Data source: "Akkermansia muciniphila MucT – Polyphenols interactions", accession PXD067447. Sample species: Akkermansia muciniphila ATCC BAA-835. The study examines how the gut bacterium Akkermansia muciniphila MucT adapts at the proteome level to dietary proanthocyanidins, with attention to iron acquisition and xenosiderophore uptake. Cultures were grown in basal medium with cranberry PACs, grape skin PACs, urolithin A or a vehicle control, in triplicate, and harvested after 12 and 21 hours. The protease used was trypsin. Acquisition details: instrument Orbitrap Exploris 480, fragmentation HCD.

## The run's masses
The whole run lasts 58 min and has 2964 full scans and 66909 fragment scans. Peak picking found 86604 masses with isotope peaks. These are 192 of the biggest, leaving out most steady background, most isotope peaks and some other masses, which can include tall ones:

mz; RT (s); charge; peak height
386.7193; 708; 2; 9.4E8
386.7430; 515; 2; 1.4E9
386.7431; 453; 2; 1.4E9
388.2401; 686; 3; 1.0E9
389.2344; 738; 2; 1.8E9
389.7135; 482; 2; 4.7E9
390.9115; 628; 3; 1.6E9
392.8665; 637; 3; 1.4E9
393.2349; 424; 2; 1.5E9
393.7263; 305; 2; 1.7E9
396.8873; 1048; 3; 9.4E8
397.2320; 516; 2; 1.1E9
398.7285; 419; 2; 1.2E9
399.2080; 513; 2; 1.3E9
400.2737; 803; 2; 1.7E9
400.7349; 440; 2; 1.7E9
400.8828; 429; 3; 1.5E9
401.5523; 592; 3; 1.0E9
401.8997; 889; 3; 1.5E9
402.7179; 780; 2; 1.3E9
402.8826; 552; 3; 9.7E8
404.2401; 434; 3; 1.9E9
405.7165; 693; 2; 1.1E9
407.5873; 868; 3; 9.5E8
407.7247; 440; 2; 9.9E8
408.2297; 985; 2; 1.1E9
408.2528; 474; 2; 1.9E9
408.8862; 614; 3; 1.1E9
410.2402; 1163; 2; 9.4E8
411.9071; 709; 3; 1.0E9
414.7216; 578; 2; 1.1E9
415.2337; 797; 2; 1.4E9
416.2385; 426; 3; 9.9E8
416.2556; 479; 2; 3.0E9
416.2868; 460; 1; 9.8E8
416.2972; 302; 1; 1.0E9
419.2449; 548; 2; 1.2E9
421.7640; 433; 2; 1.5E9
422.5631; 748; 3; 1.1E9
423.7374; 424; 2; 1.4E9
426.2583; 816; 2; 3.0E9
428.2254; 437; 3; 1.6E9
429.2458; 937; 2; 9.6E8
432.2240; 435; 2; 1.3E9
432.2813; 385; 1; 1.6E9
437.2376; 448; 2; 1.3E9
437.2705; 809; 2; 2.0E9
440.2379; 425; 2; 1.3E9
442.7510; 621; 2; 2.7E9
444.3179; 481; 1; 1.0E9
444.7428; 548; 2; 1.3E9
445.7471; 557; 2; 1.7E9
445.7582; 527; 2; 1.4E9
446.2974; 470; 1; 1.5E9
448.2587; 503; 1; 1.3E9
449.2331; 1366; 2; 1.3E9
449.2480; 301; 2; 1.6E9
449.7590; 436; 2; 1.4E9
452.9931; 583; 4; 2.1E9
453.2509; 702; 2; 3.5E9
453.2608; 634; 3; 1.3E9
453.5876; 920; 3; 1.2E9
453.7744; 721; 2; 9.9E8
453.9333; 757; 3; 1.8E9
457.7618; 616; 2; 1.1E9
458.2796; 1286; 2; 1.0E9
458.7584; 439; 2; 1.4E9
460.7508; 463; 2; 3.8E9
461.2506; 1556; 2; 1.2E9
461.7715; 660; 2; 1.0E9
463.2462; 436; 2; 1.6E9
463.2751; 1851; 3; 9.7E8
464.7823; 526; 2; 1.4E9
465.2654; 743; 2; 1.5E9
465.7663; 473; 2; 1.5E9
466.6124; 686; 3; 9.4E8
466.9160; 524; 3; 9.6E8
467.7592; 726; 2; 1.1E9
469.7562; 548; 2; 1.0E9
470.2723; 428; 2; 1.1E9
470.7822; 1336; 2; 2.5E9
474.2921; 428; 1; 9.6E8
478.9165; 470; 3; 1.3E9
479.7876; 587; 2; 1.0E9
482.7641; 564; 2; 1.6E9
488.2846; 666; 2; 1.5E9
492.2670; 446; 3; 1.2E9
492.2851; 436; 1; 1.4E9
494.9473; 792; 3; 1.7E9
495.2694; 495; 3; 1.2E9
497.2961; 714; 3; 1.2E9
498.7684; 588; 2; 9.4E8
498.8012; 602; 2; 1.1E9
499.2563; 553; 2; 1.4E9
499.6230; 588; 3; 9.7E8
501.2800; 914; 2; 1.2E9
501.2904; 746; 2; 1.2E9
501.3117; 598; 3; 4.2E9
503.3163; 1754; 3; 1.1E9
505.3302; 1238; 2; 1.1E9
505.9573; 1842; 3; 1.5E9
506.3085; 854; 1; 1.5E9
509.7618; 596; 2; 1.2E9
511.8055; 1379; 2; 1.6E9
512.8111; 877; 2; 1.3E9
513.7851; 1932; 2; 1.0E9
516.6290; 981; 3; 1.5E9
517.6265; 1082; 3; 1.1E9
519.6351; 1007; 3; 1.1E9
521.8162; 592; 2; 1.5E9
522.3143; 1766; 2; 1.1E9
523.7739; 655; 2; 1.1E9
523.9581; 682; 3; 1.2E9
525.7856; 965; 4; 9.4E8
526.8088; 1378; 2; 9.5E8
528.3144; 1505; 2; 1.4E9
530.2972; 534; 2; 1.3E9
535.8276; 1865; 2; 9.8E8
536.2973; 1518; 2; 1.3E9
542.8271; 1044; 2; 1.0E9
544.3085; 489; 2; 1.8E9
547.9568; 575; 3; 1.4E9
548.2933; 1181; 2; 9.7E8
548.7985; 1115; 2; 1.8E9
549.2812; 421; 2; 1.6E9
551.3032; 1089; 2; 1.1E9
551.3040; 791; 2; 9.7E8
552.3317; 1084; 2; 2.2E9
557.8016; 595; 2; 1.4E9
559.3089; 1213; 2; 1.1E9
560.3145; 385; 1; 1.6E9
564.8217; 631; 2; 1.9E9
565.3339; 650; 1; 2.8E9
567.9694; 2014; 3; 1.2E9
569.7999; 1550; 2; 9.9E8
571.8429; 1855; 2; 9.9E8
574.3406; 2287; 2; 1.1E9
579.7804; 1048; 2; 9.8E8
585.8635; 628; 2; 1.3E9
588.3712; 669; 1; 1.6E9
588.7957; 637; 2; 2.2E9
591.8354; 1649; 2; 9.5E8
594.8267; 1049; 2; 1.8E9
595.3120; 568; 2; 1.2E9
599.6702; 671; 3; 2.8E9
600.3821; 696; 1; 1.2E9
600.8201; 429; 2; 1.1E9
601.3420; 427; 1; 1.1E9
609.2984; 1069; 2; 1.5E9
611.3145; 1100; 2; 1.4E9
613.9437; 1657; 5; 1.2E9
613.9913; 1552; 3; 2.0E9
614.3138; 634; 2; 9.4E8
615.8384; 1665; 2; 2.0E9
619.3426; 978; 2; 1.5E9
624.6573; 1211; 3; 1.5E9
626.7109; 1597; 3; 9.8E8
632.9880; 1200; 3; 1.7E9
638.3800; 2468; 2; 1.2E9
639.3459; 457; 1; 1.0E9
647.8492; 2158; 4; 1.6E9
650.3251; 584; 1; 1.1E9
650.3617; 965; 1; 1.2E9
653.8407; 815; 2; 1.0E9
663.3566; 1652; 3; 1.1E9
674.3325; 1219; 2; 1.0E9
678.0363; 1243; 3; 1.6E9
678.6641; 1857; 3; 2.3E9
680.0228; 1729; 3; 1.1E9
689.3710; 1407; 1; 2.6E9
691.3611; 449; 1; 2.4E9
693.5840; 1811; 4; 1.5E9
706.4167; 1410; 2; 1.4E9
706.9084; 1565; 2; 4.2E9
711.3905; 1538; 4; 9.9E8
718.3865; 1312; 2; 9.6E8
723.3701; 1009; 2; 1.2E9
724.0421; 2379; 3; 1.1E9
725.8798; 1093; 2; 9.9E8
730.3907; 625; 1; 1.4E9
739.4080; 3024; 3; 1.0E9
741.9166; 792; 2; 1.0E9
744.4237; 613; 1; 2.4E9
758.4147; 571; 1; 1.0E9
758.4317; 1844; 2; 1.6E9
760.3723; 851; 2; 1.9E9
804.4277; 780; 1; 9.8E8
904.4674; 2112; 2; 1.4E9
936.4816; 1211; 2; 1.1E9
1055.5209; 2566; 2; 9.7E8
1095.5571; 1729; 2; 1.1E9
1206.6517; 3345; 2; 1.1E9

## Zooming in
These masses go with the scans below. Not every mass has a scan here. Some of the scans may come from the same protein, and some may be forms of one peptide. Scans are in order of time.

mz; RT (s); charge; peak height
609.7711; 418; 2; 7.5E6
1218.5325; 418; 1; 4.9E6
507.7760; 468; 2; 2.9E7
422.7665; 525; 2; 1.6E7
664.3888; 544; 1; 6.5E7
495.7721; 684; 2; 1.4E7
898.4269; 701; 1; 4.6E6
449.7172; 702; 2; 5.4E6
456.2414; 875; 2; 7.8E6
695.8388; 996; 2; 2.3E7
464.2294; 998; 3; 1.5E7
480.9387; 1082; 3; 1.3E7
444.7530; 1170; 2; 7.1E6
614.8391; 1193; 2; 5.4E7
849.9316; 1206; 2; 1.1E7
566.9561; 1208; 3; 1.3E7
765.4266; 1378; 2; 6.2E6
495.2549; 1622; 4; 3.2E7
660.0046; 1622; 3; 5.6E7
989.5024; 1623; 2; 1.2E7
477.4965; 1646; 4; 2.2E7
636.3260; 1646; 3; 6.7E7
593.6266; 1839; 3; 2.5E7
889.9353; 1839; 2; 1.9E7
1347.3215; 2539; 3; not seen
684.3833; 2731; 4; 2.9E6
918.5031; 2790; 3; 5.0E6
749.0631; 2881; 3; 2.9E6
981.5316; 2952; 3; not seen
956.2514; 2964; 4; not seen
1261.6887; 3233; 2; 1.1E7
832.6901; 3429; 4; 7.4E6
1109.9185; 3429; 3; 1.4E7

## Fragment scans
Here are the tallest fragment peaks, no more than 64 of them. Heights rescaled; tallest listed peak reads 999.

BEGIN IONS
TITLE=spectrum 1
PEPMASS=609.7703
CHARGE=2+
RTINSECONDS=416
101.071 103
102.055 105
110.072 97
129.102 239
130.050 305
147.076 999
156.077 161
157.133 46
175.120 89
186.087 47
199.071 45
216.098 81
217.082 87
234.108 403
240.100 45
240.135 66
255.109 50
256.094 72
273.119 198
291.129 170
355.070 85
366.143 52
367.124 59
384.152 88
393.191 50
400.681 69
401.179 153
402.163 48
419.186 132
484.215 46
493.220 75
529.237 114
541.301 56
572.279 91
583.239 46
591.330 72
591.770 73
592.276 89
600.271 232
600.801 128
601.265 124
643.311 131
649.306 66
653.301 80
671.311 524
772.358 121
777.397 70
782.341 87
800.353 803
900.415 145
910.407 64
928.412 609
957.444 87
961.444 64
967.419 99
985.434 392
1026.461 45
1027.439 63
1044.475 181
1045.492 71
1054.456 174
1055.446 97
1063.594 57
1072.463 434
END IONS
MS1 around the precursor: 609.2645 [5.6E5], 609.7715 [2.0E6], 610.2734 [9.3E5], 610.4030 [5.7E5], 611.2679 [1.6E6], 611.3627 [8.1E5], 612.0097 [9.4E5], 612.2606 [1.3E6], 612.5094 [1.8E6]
Peaks accounted for: Imm-Q 101.071 | a1 102.055 | y1-NH3 130.050 | y1 147.076 | int NA 186.087 | y2-H2O 216.098 | y2-NH3 217.082 | y2 234.108 | y3-H2O 273.119 | y3 291.129 | b7^2 400.681 | y4-H2O 401.179 | y4-NH3 402.163 | y4 419.186 | b9-H2O^2 484.215 | b9^2 493.220 | b4 529.237 | a5 572.279 | b5 600.271 | a6 643.311 | b6-H2O 653.301 | b6 671.311 | a7 772.358 | b7-H2O 782.341 | b7 800.353 | a8 900.415 | b8-H2O 910.407 | b8 928.412 | a9 957.444 | b9-H2O 967.419 | b9 985.434 | a10 1044.475 | b10-H2O 1054.456 | b10-NH3 1055.446 | b10 1072.463
Top candidate: ERENAAEQGSQ, secure, 99%
Source protein: Glycosyl transferase family 51 (Amuc_1241, B2URI1)

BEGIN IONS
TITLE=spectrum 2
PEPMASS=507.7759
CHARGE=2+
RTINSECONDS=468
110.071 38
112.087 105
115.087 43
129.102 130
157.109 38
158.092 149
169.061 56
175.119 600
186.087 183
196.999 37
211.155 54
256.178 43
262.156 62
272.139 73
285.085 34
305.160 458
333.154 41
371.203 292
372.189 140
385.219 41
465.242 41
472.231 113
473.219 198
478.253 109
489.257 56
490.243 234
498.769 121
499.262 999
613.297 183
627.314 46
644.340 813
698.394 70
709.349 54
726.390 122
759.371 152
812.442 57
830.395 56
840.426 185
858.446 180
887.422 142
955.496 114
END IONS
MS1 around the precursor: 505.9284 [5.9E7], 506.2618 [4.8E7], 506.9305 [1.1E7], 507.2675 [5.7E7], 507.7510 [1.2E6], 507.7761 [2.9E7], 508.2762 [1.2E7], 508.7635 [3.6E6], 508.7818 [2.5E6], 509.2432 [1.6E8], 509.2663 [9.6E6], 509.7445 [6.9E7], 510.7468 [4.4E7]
Peaks accounted for: Imm-R-NH3 112.087 | y1-H2O 157.109 | y1-NH3 158.092 | y1 175.119 | b2 256.178 | y2-NH3 272.139 | b3 371.203 | y3-NH3 385.219 | prec-H2O^2 498.769 | prec-NH3^2 499.262 | b5 613.297 | y5-NH3 627.314 | y5 644.340 | a6 698.394 | b6-NH3 709.349 | b6 726.390 | y6 759.371 | a7 812.442 | b7 840.426 | y7 858.446
Top candidate: RVDNQLNR, secure, 99%
Source protein: Glycosyl transferase family 51 (Amuc_1241, B2URI1)

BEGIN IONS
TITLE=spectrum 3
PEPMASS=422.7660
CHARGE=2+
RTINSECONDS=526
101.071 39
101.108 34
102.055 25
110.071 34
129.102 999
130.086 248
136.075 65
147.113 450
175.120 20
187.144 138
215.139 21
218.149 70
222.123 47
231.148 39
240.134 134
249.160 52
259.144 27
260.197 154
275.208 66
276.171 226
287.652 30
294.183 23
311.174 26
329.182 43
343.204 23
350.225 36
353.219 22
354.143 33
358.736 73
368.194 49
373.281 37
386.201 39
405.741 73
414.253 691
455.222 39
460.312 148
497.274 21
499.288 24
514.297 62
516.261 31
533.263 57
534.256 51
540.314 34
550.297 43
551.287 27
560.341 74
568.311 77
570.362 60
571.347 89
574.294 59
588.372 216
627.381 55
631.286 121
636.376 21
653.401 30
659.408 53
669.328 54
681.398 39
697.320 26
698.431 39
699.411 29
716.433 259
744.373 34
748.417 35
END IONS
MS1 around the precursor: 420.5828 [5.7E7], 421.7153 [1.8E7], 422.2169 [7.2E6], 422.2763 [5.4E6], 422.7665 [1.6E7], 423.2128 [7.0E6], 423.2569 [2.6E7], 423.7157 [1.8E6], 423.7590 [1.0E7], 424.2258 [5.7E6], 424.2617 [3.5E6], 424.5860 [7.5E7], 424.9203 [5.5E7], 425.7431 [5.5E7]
Peaks accounted for: a1 101.108 | y1-H2O 129.102 | y1-NH3 130.086 | y1 147.113 | y2 218.149 | int VSAA 329.182 | prec-NH3^2 414.253 | b6-NH3 497.274 | b6 514.297 | y6 560.341 | b7 627.381 | y7 659.408 | b8-NH3 681.398 | y8 716.433
Top candidate: KGVSAALAK, probable, 95%; KGVASALAK, outside chance, 5%
More than one peptide fits the precursor and some of the fragments.
Source protein: Glycosyl transferase family 51 (Amuc_1241, B2URI1)

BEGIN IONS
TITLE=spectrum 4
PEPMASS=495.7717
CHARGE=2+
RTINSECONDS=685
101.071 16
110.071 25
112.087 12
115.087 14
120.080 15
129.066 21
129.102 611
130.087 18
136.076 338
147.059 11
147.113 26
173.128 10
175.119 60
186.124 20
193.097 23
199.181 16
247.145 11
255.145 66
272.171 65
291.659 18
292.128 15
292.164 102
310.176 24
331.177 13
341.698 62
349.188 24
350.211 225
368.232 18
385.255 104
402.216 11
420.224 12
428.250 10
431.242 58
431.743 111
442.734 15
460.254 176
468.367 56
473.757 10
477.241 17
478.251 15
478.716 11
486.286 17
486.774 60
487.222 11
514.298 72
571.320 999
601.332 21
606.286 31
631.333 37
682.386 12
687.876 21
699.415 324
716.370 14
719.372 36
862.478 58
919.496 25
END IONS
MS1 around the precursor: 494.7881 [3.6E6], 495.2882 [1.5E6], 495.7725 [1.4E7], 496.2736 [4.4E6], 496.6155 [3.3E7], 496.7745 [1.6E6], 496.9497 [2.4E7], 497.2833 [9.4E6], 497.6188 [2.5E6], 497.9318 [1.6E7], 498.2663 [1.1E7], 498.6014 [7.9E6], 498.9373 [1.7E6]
Peaks accounted for: a2 101.071 | Imm-R-NH3 112.087 | b2 129.066 | Imm-Y 136.076 | y1 175.119 | int KG 186.124 | y2-NH3 255.145 | y2 272.171 | b3 292.128 | int YK 292.164 | y6-NH3^2 341.698 | int GYK 349.188 | y6^2 350.211 | y3-NH3 368.232 | y3 385.255 | b4-H2O 402.216 | b4 420.224 | int KGEL 428.250 | y7^2 431.743 | y8^2 460.254 | b5 477.241 | y4 514.298 | y5 571.320 | b6 606.286 | y6-NH3 682.386 | y6 699.415 | b7 719.372 | y7 862.478 | y8 919.496
Top candidate: AGYKGELPR, secure, 99%
Source protein: Glycosyl transferase family 51 (Amuc_1241, B2URI1)

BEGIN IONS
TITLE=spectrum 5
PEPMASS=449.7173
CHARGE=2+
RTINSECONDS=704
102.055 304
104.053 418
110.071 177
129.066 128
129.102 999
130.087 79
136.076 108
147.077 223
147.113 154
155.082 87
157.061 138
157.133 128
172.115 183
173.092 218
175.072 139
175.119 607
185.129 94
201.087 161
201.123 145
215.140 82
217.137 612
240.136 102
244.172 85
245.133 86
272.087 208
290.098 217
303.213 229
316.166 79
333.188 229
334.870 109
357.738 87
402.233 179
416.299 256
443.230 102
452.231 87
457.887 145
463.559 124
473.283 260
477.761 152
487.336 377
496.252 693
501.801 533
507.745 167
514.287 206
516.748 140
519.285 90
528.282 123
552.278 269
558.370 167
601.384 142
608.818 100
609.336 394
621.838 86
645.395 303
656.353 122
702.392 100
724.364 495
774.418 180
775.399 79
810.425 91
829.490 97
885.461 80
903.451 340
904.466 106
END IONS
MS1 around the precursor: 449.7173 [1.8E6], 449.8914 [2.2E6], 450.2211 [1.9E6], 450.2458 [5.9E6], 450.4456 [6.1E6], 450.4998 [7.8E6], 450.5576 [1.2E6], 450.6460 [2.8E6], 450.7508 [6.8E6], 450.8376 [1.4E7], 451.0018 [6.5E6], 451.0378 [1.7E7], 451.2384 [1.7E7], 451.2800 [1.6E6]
Peaks accounted for: Imm-Y 136.076 | a2 147.077 | b2-H2O 157.061 | b2 175.072 | y1 175.119 | b3-H2O 272.087 | b3 290.098 | y3 333.188 | y4 496.252 | y5 609.336 | y6 724.364
Top candidate: SSDLYTGR, secure, 99%
Source protein: Glycosyl transferase family 51 (Amuc_1241, B2URI1)

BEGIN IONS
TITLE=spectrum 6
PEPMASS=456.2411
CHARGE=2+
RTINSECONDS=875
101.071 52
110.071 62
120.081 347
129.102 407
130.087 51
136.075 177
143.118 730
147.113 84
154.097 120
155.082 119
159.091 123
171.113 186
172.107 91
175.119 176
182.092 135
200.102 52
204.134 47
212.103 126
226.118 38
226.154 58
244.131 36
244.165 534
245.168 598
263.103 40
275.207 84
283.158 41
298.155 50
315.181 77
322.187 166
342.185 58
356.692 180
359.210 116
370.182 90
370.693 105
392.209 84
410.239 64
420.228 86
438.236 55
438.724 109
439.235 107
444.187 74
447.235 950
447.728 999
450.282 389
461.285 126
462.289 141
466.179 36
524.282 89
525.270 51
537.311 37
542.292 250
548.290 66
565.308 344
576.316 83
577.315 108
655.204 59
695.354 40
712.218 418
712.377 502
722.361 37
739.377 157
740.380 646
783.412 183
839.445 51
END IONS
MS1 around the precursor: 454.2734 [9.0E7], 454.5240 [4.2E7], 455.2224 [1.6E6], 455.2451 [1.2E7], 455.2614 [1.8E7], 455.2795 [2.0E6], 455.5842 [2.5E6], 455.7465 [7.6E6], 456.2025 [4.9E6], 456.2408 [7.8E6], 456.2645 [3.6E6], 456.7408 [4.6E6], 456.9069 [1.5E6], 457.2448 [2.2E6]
Peaks accounted for: a1 101.071 | Imm-F 120.081 | a2 172.107 | y1 175.119 | b2-H2O 182.092 | b2 200.102 | int DK 244.131 | int FD 263.103 | y4^2 283.158 | y2 322.187 | y5^2 356.692 | y6^2 392.209 | b4-H2O 444.187 | prec-H2O^2 447.235 | prec-NH3^2 447.728 | y3 450.282 | y4 565.308 | y5-NH3 695.354 | y5 712.377 | y6 783.412
Top candidate: QAFDKFR, secure, 99%
Source protein: Integrase family protein (Amuc_1378, B2UKS9)

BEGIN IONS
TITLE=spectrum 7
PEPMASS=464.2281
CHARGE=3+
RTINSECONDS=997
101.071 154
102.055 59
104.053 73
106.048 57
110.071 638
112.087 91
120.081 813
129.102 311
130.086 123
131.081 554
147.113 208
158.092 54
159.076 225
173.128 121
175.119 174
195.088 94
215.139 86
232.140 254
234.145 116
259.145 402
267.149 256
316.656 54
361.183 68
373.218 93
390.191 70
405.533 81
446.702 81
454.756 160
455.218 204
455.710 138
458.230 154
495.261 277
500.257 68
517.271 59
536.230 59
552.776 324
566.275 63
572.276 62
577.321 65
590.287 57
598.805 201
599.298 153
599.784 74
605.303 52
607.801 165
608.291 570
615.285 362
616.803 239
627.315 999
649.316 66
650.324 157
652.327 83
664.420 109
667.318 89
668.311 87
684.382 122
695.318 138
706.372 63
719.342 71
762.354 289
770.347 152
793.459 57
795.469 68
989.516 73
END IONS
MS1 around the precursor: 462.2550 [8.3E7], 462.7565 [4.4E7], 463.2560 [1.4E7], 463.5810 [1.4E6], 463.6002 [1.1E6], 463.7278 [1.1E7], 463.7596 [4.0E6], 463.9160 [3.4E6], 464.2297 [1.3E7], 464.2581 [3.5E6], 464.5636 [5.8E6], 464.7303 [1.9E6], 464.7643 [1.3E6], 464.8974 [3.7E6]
Peaks accounted for: Imm-Q 101.071 | Imm-R-NH3 112.087 | y1-H2O 129.102 | y1-NH3 130.086 | a2 131.081 | y1 147.113 | b2 159.076 | y2 234.145 | y8^2 495.261 | y9^2 552.776 | y10-H2O^2 607.801 | y10-NH3^2 608.291 | y10^2 616.803 | y11^2 652.327 | y8 989.516
Top candidate: SAQDGLDRWQSK, secure, 99%
Source protein: Glycosyl transferase family 51 (Amuc_1241, B2URI1)

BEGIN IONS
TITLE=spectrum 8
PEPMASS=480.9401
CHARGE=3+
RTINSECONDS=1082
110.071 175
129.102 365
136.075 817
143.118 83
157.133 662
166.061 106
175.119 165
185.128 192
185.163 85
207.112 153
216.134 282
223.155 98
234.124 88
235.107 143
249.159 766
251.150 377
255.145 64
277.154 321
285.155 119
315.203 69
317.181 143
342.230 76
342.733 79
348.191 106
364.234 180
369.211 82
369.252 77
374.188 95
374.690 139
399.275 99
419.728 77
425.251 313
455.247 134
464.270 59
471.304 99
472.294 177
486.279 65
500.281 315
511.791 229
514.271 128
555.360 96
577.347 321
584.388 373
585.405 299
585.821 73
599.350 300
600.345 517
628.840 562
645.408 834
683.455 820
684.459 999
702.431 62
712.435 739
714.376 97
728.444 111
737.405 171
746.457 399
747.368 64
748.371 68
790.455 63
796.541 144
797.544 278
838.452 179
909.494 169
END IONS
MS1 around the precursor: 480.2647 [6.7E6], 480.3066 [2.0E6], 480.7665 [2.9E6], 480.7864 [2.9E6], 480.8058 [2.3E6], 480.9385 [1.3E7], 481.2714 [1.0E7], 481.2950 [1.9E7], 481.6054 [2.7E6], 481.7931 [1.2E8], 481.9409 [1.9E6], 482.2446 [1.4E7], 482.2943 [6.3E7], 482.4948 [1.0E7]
Peaks accounted for: Imm-H 110.071 | a2 157.133 | y1 175.119 | b2 185.128 | int ISF 348.191 | y7^2 419.728 | y8^2 455.247 | y9^2 511.791 | y5 600.345 | y11^2 628.840 | y6 737.405 | y7 838.452 | y8 909.494
Top candidate: AISFLATHPEAKR, probable, 90%
Source protein: PDZ/DHR/GLGF domain protein (Amuc_0461, B2UNI7)
Probably co-isolated: LHLVPVER, charge 2, m/z 481.79; its peaks: b2 251.150 | b3 364.234 | y4 500.281 | y5 599.350 | y6 712.435

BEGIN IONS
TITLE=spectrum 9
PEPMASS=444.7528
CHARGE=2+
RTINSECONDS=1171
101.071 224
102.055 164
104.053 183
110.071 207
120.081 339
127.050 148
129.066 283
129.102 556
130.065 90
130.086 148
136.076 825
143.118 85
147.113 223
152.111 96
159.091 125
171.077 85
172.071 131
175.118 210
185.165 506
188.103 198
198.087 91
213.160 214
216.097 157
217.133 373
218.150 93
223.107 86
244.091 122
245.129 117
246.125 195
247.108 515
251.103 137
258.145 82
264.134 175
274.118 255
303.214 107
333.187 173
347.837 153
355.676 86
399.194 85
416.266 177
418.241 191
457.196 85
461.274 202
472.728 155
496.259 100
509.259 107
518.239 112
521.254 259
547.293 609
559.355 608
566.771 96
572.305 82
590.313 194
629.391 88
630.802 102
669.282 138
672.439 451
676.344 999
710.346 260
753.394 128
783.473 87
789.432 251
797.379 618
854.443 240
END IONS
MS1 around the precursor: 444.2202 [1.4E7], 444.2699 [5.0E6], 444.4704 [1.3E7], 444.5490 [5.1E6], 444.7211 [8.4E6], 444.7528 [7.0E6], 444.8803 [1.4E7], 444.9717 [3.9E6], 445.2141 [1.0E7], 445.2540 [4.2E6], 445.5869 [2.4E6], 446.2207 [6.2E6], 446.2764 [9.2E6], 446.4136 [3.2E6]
Peaks accounted for: Imm-E 102.055 | Imm-M 104.053 | y1 175.118 | a2 185.165 | b2 213.160 | y4 416.266 | y5 547.293 | y6 676.344 | y7 789.432
Top candidate: VLEMAVAR, secure, 99%
Source protein: Glycosyl transferase family 51 (Amuc_1241, B2URI1)

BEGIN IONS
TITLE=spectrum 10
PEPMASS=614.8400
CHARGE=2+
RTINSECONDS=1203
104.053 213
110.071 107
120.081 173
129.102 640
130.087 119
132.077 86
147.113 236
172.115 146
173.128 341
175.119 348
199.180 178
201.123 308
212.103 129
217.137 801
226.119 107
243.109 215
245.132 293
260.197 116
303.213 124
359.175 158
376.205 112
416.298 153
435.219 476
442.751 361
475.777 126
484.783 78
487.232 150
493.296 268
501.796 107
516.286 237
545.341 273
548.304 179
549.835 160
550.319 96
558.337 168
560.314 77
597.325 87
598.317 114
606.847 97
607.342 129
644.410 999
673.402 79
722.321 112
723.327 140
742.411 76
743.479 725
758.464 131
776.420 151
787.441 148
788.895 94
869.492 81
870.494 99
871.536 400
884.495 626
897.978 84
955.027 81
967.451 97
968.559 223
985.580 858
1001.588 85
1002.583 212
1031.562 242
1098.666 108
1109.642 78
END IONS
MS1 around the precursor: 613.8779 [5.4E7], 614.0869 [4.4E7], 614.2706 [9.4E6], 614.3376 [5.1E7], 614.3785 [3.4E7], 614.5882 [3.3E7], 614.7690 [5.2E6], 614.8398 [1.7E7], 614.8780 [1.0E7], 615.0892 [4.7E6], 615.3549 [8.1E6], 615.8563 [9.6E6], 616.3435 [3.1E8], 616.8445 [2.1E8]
Peaks accounted for: none
Top candidate: no reliable match

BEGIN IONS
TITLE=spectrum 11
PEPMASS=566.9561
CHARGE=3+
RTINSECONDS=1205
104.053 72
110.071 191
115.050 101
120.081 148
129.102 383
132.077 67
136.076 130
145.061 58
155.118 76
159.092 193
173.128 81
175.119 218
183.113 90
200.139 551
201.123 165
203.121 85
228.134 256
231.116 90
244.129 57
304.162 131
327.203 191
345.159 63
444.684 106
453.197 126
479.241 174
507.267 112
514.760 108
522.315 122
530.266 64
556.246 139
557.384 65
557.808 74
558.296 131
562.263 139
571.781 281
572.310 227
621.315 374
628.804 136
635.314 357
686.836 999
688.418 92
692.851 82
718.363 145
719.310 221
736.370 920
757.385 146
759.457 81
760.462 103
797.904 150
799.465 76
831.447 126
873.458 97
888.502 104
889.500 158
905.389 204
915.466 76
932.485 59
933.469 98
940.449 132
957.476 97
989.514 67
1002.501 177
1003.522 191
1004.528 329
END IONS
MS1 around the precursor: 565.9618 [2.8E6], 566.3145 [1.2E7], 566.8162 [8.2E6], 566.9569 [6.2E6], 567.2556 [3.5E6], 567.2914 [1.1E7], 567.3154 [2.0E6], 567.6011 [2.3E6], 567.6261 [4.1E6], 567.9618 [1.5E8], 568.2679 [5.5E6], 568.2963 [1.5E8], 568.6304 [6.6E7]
Peaks accounted for: Imm-M 104.053 | y1 175.119 | a2 200.139 | int VM-CO 203.121 | b2 228.134 | int VM 231.116 | b3 327.203 | int MVN 345.159 | y8^2 479.241 | y9^2 514.760 | y4-NH3 530.266 | y10^2 571.781 | y11^2 621.315 | y12^2 686.836 | y13^2 736.370 | y8-NH3 940.449 | y8 957.476
Top candidate: NLVMVNAPSPEESRR, secure, 99%
Source protein: Glycosyl transferase family 51 (Amuc_1241, B2URI1)
Probably co-isolated: KDEAMAVLVR, charge 2, m/z 566.31; its peaks: b2 244.129 | y6 688.418 | y7 759.457 | y8 888.502 | y9 1003.522

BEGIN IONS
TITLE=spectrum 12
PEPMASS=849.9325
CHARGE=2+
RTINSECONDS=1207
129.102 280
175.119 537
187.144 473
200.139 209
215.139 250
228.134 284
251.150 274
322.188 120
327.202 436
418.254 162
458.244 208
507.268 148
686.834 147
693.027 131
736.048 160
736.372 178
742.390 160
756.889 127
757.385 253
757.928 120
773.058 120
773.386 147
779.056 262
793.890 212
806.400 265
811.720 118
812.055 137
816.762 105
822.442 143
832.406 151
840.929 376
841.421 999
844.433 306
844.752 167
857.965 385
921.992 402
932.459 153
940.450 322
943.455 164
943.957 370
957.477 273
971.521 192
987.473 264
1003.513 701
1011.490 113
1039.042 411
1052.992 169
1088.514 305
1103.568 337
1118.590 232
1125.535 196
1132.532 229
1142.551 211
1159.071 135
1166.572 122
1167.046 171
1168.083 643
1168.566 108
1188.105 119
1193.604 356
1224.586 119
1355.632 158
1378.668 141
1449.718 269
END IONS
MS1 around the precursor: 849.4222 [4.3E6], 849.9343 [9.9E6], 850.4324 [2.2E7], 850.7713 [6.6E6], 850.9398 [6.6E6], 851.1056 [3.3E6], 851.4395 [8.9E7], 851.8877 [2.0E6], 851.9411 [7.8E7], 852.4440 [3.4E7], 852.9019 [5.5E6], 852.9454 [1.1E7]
The same neutral mass as scan 11, at another charge and at about the same time. Recurring here: scan 11's b2, b3, y1, y8, y12^2 and y13^2.
Peaks accounted for: y1 175.119 | a2 200.139 | b2 228.134 | b3 327.202 | y3 418.254 | b4 458.244 | y12^2 686.834 | y13^2 736.372 | b7 742.390 | y6 773.386 | prec-H2O^2 840.929 | prec-NH3^2 841.421 | y8-NH3 940.450 | y8 957.477 | y9-NH3 1011.490 | y10-NH3 1125.535 | y10 1142.551 | y11-NH3 1224.586 | y12-NH3 1355.632
Top candidate: NLVMVNAPSPEESRR, secure, 99%
Source protein: Glycosyl transferase family 51 (Amuc_1241, B2URI1)
Probably co-isolated: ADKEHFTLPEQVER, charge 2, m/z 849.93; its peaks: y6 757.385 | y8 971.521 | y9 1118.590 | b10 1168.566

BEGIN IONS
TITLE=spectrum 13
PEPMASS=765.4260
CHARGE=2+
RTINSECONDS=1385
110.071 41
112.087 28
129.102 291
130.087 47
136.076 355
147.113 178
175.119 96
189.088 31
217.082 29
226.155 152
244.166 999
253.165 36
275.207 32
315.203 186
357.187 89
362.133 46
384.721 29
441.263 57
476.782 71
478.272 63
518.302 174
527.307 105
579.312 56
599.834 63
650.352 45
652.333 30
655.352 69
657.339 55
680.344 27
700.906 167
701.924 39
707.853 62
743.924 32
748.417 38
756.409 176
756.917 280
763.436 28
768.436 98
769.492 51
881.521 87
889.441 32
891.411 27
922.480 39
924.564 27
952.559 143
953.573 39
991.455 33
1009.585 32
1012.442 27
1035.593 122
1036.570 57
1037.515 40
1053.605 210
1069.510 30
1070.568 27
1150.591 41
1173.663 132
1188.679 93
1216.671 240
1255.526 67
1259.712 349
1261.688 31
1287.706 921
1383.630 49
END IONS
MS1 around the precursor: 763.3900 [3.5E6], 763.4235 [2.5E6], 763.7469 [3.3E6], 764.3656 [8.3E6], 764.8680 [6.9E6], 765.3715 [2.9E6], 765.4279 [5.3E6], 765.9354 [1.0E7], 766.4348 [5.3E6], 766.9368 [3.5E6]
Peaks accounted for: Imm-R-NH3 112.087 | Imm-Y 136.076 | y1 175.119 | b3 357.187 | y13^2 700.906 | prec-NH3^2 756.917 | y7 769.492 | b10 1070.568 | y11 1173.663
Top candidate: EARPGSYPVLVVSR, probable, 90%
Source protein: Glycosyl transferase family 51 (Amuc_1241, B2URI1)

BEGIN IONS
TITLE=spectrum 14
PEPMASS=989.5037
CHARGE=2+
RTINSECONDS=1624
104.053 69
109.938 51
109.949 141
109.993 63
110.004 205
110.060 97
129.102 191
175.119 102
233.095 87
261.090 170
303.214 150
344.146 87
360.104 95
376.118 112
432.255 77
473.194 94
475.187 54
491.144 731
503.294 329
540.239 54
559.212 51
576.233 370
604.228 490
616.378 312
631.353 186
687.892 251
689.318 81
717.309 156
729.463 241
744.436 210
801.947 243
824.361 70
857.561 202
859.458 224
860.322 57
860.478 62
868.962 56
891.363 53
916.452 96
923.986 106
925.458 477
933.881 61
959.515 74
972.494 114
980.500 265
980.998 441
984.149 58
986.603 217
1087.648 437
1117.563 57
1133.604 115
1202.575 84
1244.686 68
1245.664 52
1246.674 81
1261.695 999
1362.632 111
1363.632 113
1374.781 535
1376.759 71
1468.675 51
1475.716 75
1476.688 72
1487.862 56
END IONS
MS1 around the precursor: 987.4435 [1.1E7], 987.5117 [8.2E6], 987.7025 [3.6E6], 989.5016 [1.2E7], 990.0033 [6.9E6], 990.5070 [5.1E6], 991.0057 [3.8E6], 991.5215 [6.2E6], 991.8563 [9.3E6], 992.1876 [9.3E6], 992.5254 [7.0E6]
Peaks accounted for: Imm-M 104.053 | y1-H2O 129.102 | a2 233.095 | b2 261.090 | y2 303.214 | int DDI 344.146 | int EDD 360.104 | b3 376.118 | y3 432.255 | b4 491.144 | y4 503.294 | a5 576.233 | b5 604.228 | y5 616.378 | y10^2 631.353 | y11^2 687.892 | a6 689.318 | b6 717.309 | y6 729.463 | y12^2 744.436 | y13^2 801.947 | y7 857.561 | y14^2 859.458 | b7 891.363 | b15^2 916.452 | y15^2 923.986 | prec-H2O^2 980.500 | prec-NH3^2 980.998 | y8 986.603 | y9 1087.648 | y10 1261.695 | b11 1362.632 | b11 isotope 1363.632 | y11 1374.781 | b12 1475.716 | y12 1487.862
Top candidate: MEDDIIC[Propionamide]TEKIIAERK, probable, 90%
Source protein: PUR-alpha/beta/gamma DNA/RNA-binding (Amuc_2038, B2UP77)

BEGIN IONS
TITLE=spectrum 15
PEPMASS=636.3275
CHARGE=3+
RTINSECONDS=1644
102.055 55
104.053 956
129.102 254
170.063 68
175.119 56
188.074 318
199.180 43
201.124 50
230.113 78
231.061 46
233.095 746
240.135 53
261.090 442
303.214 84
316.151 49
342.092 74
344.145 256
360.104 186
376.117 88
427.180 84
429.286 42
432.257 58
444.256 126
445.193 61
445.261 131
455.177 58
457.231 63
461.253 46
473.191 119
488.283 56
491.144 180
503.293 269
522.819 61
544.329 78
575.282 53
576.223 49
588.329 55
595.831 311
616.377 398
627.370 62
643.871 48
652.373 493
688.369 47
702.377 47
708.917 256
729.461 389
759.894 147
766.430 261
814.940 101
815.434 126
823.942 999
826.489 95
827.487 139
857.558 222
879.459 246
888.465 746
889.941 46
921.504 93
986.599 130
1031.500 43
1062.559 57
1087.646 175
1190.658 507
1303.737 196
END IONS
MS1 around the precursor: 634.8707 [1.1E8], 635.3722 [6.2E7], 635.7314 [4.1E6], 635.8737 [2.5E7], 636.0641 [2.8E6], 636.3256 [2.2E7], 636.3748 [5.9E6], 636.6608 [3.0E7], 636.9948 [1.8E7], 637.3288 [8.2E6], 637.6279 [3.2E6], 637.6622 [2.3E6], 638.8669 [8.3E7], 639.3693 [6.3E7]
Relative to scan 14, the neutral mass is about 71.03 Da lighter. Shared peaks include that scan's y2, y3, y4, y5, y6, y7, y8 and y9. Shifted by that mass, divided by the ion's charge: that scan's y10 to 1190.658, y10^2 to 595.831, y11 to 1303.737, y11^2 to 652.373, y12^2 to 708.917.
Peaks accounted for: Imm-E 102.055 | Imm-M 104.053 | y1-H2O 129.102 | int DD 231.061 | a2 233.095 | b2 261.090 | y2 303.214 | int EDD-H2O 342.092 | int DDI 344.145 | int EDD 360.104 | b3 376.117 | y7^2 429.286 | y3 432.257 | int DDII 457.231 | int EDDI 473.191 | b4 491.144 | y4 503.293 | y9^2 544.329 | y10^2 595.831 | y5 616.377 | y11^2 652.373 | y12^2 708.917 | y6 729.461 | y13^2 766.430 | y14-H2O^2 814.940 | y14-NH3^2 815.434 | y14^2 823.942 | y7 857.558 | y15-H2O^2 879.459 | y15^2 888.465 | y8 986.599 | y9 1087.646 | y10 1190.658 | y11 1303.737
Top candidate: MEDDIICTEKIIAERK, secure, 99%
Source protein: PUR-alpha/beta/gamma DNA/RNA-binding (Amuc_2038, B2UP77)

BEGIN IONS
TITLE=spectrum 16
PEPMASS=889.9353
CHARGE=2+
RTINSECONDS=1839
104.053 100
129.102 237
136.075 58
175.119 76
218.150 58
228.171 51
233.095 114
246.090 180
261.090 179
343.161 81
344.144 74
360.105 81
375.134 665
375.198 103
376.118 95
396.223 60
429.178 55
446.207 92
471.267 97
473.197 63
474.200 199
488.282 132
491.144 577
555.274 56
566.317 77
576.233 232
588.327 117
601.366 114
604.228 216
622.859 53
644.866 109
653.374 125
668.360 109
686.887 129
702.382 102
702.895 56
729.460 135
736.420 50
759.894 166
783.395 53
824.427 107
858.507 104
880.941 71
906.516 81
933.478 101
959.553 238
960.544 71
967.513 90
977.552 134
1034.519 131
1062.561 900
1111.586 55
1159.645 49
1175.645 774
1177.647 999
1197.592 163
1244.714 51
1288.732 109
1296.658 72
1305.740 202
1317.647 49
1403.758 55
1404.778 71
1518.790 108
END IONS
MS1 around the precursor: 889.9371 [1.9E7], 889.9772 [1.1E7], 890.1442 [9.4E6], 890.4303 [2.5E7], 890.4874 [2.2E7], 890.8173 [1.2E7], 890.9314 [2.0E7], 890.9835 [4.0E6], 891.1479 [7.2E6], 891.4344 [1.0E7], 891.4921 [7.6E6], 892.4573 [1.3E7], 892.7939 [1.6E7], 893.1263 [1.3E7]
Relative to scan 15, this peptide measures about 128.10 Da lighter. The peaks in common include scan 15's b2, b3 and b4. Shifted by that mass: scan 15's y4 to 375.198 (y3 here), y5 to 488.282 (y4 here), y6 to 601.366 (y5 here), y7 to 729.460 (y6 here), y8 to 858.507 (y7 here).
Peaks accounted for: Imm-M 104.053 | y1 175.119 | a2 233.095 | b2 261.090 | int DDI 344.144 | int EDD 360.105 | y3 375.198 | b3 376.118 | y4 488.282 | b4 491.144 | a5 576.233 | y10^2 588.327 | y5 601.366 | b5 604.228 | y11^2 644.866 | y12^2 702.382 | y6 729.460 | y13^2 759.894 | y7 858.507 | y8 959.553 | y9 1062.561 | y10 1175.645 | y11 1288.732 | y12 1403.758 | y13 1518.790
Top candidate: MEDDIICTEKIIAER, secure, 99%
Source protein: PUR-alpha/beta/gamma DNA/RNA-binding (Amuc_2038, B2UP77)
Probably co-isolated: HRLIVATDAPGLQVYTGEYLPQAR, charge 3, m/z 890.15; its peaks: y4 471.267 | b8 906.516 | y8 933.478 | b9 977.552 | y10 1197.592 | b12 1244.714 | y11 1296.658

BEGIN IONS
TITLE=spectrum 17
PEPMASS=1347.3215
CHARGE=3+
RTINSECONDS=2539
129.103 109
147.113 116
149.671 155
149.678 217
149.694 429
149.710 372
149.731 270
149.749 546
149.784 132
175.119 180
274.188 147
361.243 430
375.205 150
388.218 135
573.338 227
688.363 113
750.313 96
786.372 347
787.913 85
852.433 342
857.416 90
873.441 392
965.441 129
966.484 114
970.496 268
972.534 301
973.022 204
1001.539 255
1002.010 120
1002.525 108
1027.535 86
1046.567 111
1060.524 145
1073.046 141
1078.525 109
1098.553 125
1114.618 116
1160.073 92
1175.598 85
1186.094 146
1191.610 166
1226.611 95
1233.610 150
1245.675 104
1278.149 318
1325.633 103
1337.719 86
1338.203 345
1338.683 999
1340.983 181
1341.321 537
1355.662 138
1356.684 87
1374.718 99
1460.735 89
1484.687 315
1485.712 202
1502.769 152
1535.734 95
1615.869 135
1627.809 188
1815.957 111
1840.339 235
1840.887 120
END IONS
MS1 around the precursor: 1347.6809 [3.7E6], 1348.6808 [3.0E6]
Peaks accounted for: y1-H2O 129.103 | y1 147.113 | y3 361.243 | b7 786.372 | y13^2 787.913 | y14^2 852.433 | b8 857.416 | y16^2 966.484 | b9 970.496 | y17^2 1002.010 | b10 1027.535 | y8 1046.567 | y19^2 1073.046 | b11 1098.553 | y9 1175.598 | y21^2 1186.094 | b13 1226.611 | y23^2 1278.149 | b27^2 1325.633 | prec-H2O^3 1340.983 | prec-NH3^3 1341.321 | b14 1355.662 | b15 1484.687
Top candidate: ISRENADALGAGAEEPSPEAAALDENATLEERVWDTLK via the M+1 peak, secure, 99%
Source protein: FeS assembly SUF system protein SufT (Amuc_1600, B2ULN3)

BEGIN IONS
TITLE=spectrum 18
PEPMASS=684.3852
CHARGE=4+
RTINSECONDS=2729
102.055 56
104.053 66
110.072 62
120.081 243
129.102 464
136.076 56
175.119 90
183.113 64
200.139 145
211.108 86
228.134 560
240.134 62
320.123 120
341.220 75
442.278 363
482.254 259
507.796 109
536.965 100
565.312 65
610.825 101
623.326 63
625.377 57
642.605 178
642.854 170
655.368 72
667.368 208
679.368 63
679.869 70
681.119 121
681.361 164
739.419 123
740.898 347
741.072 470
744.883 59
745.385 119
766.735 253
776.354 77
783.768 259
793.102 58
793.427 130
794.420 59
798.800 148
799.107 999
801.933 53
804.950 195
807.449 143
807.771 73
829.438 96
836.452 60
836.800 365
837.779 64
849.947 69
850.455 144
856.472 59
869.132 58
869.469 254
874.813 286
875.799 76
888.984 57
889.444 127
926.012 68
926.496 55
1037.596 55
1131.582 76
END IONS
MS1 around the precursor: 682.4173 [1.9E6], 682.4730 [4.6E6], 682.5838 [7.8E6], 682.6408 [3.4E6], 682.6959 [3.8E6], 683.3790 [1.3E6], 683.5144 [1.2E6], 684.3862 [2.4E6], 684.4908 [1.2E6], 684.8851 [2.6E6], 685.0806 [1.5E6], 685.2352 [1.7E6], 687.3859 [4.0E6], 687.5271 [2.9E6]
Peaks accounted for: Imm-M 104.053 | Imm-H 110.072 | Imm-F 120.081 | y1 175.119 | a2 200.139 | b2-NH3 211.108 | b2 228.134 | b3 341.220 | y8^2 507.796 | y9^2 565.312 | y5 625.377 | y11^2 679.368 | prec-H2O^4 679.869 | y6 739.419 | y12^2 744.883 | y21^3 836.452 | y14^2 849.947
Top candidate: INLPLDRITPLMLDDFKNHLLSR, probable, 90%
Source protein: Integrase family protein (Amuc_1378, B2UKS9)

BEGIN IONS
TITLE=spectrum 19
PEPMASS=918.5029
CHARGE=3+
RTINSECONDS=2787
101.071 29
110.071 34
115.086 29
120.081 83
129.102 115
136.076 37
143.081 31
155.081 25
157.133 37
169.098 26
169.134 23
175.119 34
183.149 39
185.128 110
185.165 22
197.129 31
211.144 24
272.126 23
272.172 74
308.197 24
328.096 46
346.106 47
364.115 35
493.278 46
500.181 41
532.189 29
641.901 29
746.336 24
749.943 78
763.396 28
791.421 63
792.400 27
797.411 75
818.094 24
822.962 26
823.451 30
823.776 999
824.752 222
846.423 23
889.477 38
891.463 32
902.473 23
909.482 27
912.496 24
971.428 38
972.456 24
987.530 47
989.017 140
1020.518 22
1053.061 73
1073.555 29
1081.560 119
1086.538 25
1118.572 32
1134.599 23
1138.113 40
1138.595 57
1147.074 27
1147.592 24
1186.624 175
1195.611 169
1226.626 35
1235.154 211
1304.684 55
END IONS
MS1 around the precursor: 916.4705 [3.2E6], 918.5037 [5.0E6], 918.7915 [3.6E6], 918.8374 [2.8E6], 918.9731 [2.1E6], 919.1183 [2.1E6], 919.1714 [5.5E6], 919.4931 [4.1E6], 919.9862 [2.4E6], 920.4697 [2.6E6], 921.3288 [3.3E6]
Peaks accounted for: Imm-Q 101.071 | Imm-Y 136.076 | a2 157.133 | y1 175.119 | b2 185.128 | int PPI 308.197 | int PPIGQ 493.278 | y12^2 641.901 | y14^2 749.943 | y23^3 823.776 | prec-NH3^3 912.496 | y18^2 989.017 | y19^2 1053.061 | y20^2 1081.560 | y21^2 1138.113 | y22^2 1186.624 | y23-NH3^2 1226.626 | y23^2 1235.154
Top candidate: LAVPPIGQPCYDSENRLVGIVLGVSR via the M+1 peak, probable, 90%
Source protein: PDZ/DHR/GLGF domain protein (Amuc_0461, B2UNI7)

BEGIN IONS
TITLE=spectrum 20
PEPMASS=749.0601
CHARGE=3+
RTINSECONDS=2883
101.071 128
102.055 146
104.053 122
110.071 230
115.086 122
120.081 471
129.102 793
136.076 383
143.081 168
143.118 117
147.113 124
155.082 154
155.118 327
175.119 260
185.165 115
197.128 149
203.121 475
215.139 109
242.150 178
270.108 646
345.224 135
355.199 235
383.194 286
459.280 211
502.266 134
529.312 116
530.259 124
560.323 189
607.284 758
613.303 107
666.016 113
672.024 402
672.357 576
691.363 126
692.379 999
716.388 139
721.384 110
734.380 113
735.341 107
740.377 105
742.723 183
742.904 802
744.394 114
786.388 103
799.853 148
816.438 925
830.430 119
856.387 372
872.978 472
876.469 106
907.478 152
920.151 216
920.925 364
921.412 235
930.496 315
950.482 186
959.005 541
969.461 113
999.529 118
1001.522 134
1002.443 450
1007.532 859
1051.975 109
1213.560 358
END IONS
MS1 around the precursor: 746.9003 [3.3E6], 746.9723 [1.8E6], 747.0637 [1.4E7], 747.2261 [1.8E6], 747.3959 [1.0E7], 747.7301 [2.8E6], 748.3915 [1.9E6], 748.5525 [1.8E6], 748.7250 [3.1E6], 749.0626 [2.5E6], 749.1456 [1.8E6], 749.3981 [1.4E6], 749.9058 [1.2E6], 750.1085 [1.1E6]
Peaks accounted for: Imm-Q 101.071 | Imm-M 104.053 | Imm-F 120.081 | y1 175.119 | a2 203.121 | int PGD 270.108 | int PGDL 383.194 | y3 459.280 | int PGDLF 530.259 | b6 613.303 | y18^3 672.024 | y18^3 isotope 672.357 | y12^2 692.379 | prec-H2O^3 742.723 | y13^2 742.904 | y14^2 816.438 | y15^2 872.978 | y16^2 930.496 | y17-NH3^2 950.482 | y17^2 959.005 | y18^2 1007.532
Top candidate: VMPGDLFTPIVNLCAVDQRR via the M+1 peak, probable, 90%
Source protein: Glycosyl transferase family 51 (Amuc_1241, B2URI1)

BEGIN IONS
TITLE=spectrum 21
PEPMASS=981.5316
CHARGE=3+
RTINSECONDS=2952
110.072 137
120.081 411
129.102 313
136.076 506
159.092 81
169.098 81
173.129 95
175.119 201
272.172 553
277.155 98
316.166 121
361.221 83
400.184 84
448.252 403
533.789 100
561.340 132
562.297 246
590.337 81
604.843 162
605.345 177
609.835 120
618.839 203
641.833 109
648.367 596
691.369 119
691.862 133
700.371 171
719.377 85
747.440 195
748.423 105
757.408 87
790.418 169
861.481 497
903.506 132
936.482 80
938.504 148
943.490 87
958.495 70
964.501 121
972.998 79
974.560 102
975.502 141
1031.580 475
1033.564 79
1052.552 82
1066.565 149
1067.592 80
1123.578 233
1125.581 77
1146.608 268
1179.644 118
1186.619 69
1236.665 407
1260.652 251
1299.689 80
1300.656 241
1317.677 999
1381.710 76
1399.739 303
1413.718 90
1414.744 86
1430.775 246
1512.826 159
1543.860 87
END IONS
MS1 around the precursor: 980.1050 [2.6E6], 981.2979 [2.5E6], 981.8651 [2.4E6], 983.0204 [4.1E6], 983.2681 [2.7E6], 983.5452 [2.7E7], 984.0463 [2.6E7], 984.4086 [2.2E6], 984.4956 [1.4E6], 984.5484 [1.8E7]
Peaks accounted for: Imm-H 110.072 | Imm-F 120.081 | Imm-Y 136.076 | y1 175.119 | int LY 277.155 | b3-H2O 316.166 | y3 361.221 | int IGND 400.184 | y4 448.252 | y5 561.340 | b11^2 562.297 | b12-H2O^2 609.835 | b12^2 618.839 | y6 648.367 | b13-H2O^2 691.369 | b13-NH3^2 691.862 | b13^2 700.371 | y7 747.440 | y8 861.481 | b9 938.504 | y9 974.560 | y10 1031.580 | b10 1052.552 | b11 1123.578 | y11 1146.608 | b12 1236.665 | y12 1260.652 | y13-NH3 1300.656 | y13 1317.677 | b13-H2O 1381.710 | b13 1399.739 | y14-NH3 1413.718 | y14 1430.775 | b14 1512.826 | y15 1543.860
Top candidate: FSVPLSHAVNALYLIGNDGLNVSISSVR, secure, 99%
Source protein: Glycosyl transferase family 51 (Amuc_1241, B2URI1)

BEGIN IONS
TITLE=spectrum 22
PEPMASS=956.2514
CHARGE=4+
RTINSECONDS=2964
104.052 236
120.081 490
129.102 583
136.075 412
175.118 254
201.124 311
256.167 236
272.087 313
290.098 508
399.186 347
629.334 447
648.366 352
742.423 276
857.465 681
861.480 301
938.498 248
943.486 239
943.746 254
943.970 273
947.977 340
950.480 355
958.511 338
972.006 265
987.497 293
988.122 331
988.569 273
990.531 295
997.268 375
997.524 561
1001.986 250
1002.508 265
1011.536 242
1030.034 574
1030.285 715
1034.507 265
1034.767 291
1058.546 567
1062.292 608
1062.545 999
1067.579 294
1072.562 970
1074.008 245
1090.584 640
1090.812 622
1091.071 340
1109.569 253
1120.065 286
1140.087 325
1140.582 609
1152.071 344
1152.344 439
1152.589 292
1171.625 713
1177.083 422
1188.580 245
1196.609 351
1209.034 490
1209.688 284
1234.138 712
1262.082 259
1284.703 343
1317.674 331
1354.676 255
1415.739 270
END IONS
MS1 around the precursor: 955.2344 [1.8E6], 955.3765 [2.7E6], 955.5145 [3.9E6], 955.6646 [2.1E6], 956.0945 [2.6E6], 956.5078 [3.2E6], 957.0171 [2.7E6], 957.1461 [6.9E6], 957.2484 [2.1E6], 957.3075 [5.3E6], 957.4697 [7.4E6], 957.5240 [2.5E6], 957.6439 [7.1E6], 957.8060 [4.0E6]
Compared with scan 21, this peptide measures about 879.40 Da heavier. The peaks in common include scan 21's y1, y6, y8 and y13. Shifted by that mass, divided by the ion's charge: scan 21's b12^2 to 1058.546 (b20^2 here), b13^2 to 1140.087 (b21^2 here).
Peaks accounted for: Imm-F 120.081 | Imm-Y 136.075 | y1 175.118 | b3-H2O 272.087 | b3 290.098 | y6 648.366 | y8 861.480 | b20^2 1058.546 | b21^2 1140.087 | b21^2 isotope 1140.582 | b22^2 1196.609 | y13 1317.674
Top candidate: SSDLYTGRFSVPLSHAVNALYLIGNDGLNVSISSVR, probable, 90%
Source protein: Glycosyl transferase family 51 (Amuc_1241, B2URI1)
Probably co-isolated: ALAIEMLVNTPAIANCIR, charge 2, m/z 957.02; its peaks: b3 256.167 | b6 629.334 | y8 857.465 | y9 958.511 | y10 1072.562 | y11 1171.625 | y12 1284.703 | y13 1415.739

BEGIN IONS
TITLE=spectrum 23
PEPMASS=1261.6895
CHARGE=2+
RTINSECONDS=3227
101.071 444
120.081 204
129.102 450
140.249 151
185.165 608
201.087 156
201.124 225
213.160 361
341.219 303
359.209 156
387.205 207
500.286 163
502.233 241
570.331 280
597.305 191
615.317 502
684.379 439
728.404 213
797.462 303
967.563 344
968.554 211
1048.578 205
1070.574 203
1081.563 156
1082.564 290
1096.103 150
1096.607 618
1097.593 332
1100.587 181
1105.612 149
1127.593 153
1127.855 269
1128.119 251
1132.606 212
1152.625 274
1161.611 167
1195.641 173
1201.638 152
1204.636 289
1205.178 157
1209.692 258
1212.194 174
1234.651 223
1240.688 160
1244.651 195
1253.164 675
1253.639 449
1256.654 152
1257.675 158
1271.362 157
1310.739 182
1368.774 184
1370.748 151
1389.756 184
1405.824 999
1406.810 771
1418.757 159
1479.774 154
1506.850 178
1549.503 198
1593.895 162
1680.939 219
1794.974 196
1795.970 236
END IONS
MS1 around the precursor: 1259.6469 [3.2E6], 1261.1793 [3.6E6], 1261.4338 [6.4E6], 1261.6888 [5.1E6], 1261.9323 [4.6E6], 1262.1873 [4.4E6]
Peaks accounted for: int LIN 341.219 | a4 359.209 | b4 387.205 | b5 500.286 | y6 570.331 | b6-H2O 597.305 | b6 615.317 | y7 684.379 | b7 728.404 | y8 797.462 | y10 967.563 | y11 1096.607 | y12 1209.692 | prec-NH3^2 1253.164 | y14 1405.824 | y15 1506.850 | y16 1593.895 | y17 1680.939 | y18 1794.974 | y18 isotope 1795.970
Top candidate: LGCLLDINSSTPVIEGLINGGPLAR, secure, 99%
Source protein: PDZ/DHR/GLGF domain protein (Amuc_0461, B2UNI7)

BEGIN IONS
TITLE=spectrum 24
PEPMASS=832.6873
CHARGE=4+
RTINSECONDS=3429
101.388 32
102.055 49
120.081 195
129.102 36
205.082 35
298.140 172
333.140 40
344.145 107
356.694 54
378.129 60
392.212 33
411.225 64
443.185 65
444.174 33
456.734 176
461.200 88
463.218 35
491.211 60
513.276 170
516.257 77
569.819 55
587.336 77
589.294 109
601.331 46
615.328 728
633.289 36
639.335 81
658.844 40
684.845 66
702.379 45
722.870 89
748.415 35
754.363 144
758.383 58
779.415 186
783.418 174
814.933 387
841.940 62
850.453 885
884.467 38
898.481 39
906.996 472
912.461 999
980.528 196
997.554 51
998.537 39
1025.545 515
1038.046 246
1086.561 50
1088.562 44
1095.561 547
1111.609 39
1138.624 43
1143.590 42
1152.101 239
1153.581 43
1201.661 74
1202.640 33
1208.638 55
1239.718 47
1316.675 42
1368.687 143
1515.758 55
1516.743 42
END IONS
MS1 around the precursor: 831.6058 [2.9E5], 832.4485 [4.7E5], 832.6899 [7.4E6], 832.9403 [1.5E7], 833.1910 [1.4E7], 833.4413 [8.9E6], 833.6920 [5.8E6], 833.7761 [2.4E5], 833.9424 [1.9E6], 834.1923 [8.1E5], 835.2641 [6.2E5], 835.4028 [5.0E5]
Peaks accounted for: Imm-E 102.055 | Imm-F 120.081 | y2 205.082 | int PAE 298.140 | y3 333.140 | int LDD 344.145 | b6^2 356.694 | int DDF 378.129 | b7^2 392.212 | int PAEI 411.225 | y4-H2O 443.185 | y4-NH3 444.174 | b8^2 456.734 | y4 461.200 | int LDDF 491.211 | b9^2 513.276 | b4 516.257 | b10^2 569.819 | a5 587.336 | y5 589.294 | y10^2 601.331 | b5 615.328 | int PAEILD 639.335 | y11^2 658.844 | b12^2 684.845 | y6 702.379 | y12^2 722.870 | b13^2 758.383 | y13^2 779.415 | b7 783.418 | a8 884.467 | y16-NH3^2 898.481 | y16^2 906.996 | b8 912.461 | y17^2 980.528 | a9 997.554 | b9 1025.545 | y18^2 1038.046 | y19-H2O^2 1086.561 | y9 1088.562 | y19^2 1095.561 | b10 1138.624 | y20-NH3^2 1143.590 | y20^2 1152.101 | y10 1201.661 | y21^2 1208.638 | y11 1316.675 | b12 1368.687 | b13 1515.758
Top candidate: DRIMVPAEILDDFIAALQDIRETLKQQGE, secure, 99%
Source protein: PUR-alpha/beta/gamma DNA/RNA-binding (Amuc_2038, B2UP77)

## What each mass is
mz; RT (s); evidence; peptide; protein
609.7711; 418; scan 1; ERENAAEQGSQ; Glycosyl transferase family 51 (B2URI1)
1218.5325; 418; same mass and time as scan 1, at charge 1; ERENAAEQGSQ; Glycosyl transferase family 51 (B2URI1)
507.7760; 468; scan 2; RVDNQLNR; Glycosyl transferase family 51 (B2URI1)
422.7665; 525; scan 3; KGVSAALAK; Glycosyl transferase family 51 (B2URI1)
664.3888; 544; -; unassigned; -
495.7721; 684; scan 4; AGYKGELPR; Glycosyl transferase family 51 (B2URI1)
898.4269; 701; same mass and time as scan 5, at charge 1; SSDLYTGR; Glycosyl transferase family 51 (B2URI1)
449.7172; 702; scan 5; SSDLYTGR; Glycosyl transferase family 51 (B2URI1)
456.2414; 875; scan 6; QAFDKFR; Integrase family protein (B2UKS9)
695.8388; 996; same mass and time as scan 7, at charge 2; SAQDGLDRWQSK; Glycosyl transferase family 51 (B2URI1)
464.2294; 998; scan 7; SAQDGLDRWQSK; Glycosyl transferase family 51 (B2URI1)
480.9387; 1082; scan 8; AISFLATHPEAKR; PDZ/DHR/GLGF domain protein (B2UNI7)
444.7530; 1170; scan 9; VLEMAVAR; Glycosyl transferase family 51 (B2URI1)
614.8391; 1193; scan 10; unassigned; -
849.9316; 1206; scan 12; NLVMVNAPSPEESRR; Glycosyl transferase family 51 (B2URI1)
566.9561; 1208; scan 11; NLVMVNAPSPEESRR; Glycosyl transferase family 51 (B2URI1)
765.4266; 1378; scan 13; EARPGSYPVLVVSR; Glycosyl transferase family 51 (B2URI1)
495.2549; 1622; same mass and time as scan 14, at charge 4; MEDDIIC[Propionamide]TEKIIAERK; PUR-alpha/beta/gamma DNA/RNA-binding (B2UP77)
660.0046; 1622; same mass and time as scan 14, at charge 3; MEDDIIC[Propionamide]TEKIIAERK; PUR-alpha/beta/gamma DNA/RNA-binding (B2UP77)
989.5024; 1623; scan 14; MEDDIIC[Propionamide]TEKIIAERK; PUR-alpha/beta/gamma DNA/RNA-binding (B2UP77)
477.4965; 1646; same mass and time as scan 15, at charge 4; MEDDIICTEKIIAERK; PUR-alpha/beta/gamma DNA/RNA-binding (B2UP77)
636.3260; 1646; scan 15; MEDDIICTEKIIAERK; PUR-alpha/beta/gamma DNA/RNA-binding (B2UP77)
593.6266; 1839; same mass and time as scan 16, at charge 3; MEDDIICTEKIIAER; PUR-alpha/beta/gamma DNA/RNA-binding (B2UP77)
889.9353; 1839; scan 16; MEDDIICTEKIIAER; PUR-alpha/beta/gamma DNA/RNA-binding (B2UP77)
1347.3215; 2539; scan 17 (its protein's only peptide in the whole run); ISRENADALGAGAEEPSPEAAALDENATLEERVWDTLK via the M+1 peak; FeS assembly SUF system protein SufT (B2ULN3) (rests on one peptide)
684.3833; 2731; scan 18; INLPLDRITPLMLDDFKNHLLSR; Integrase family protein (B2UKS9)
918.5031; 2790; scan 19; LAVPPIGQPCYDSENRLVGIVLGVSR via the M+1 peak; PDZ/DHR/GLGF domain protein (B2UNI7)
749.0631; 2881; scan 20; VMPGDLFTPIVNLCAVDQRR via the M+1 peak; Glycosyl transferase family 51 (B2URI1)
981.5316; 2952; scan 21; FSVPLSHAVNALYLIGNDGLNVSISSVR; Glycosyl transferase family 51 (B2URI1)
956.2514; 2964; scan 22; SSDLYTGRFSVPLSHAVNALYLIGNDGLNVSISSVR; Glycosyl transferase family 51 (B2URI1)
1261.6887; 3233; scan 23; LGCLLDINSSTPVIEGLINGGPLAR; PDZ/DHR/GLGF domain protein (B2UNI7)
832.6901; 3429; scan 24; DRIMVPAEILDDFIAALQDIRETLKQQGE; PUR-alpha/beta/gamma DNA/RNA-binding (B2UP77)
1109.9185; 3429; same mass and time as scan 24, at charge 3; DRIMVPAEILDDFIAALQDIRETLKQQGE; PUR-alpha/beta/gamma DNA/RNA-binding (B2UP77)

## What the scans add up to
- Scans 1, 2, 3, 4, 5, 7, 9, 11, 12, 13, 20, 21 and 22: 12 peptides of Glycosyl transferase family 51 (Amuc_1241, B2URI1). These scans cover residues 152-159, 266-279, 333-340, 364-395, 421-465, 473-487, 553-561 and 587-597 of its 597 residues.
- Scans 6 and 18: 2 peptides of Integrase family protein (Amuc_1378, B2UKS9). These scans cover residues 135-141 and 148-170 of its 416 residues.
- Scans 8, 19 and 23: 3 peptides of PDZ/DHR/GLGF domain protein (Amuc_0461, B2UNI7). These scans cover residues 157-182, 193-205 and 208-232 of its 291 residues.
- Scans 14, 15, 16 and 24: 3 peptides of PUR-alpha/beta/gamma DNA/RNA-binding (Amuc_2038, B2UP77). These scans cover residues 1-16 and 42-70 of its 70 residues.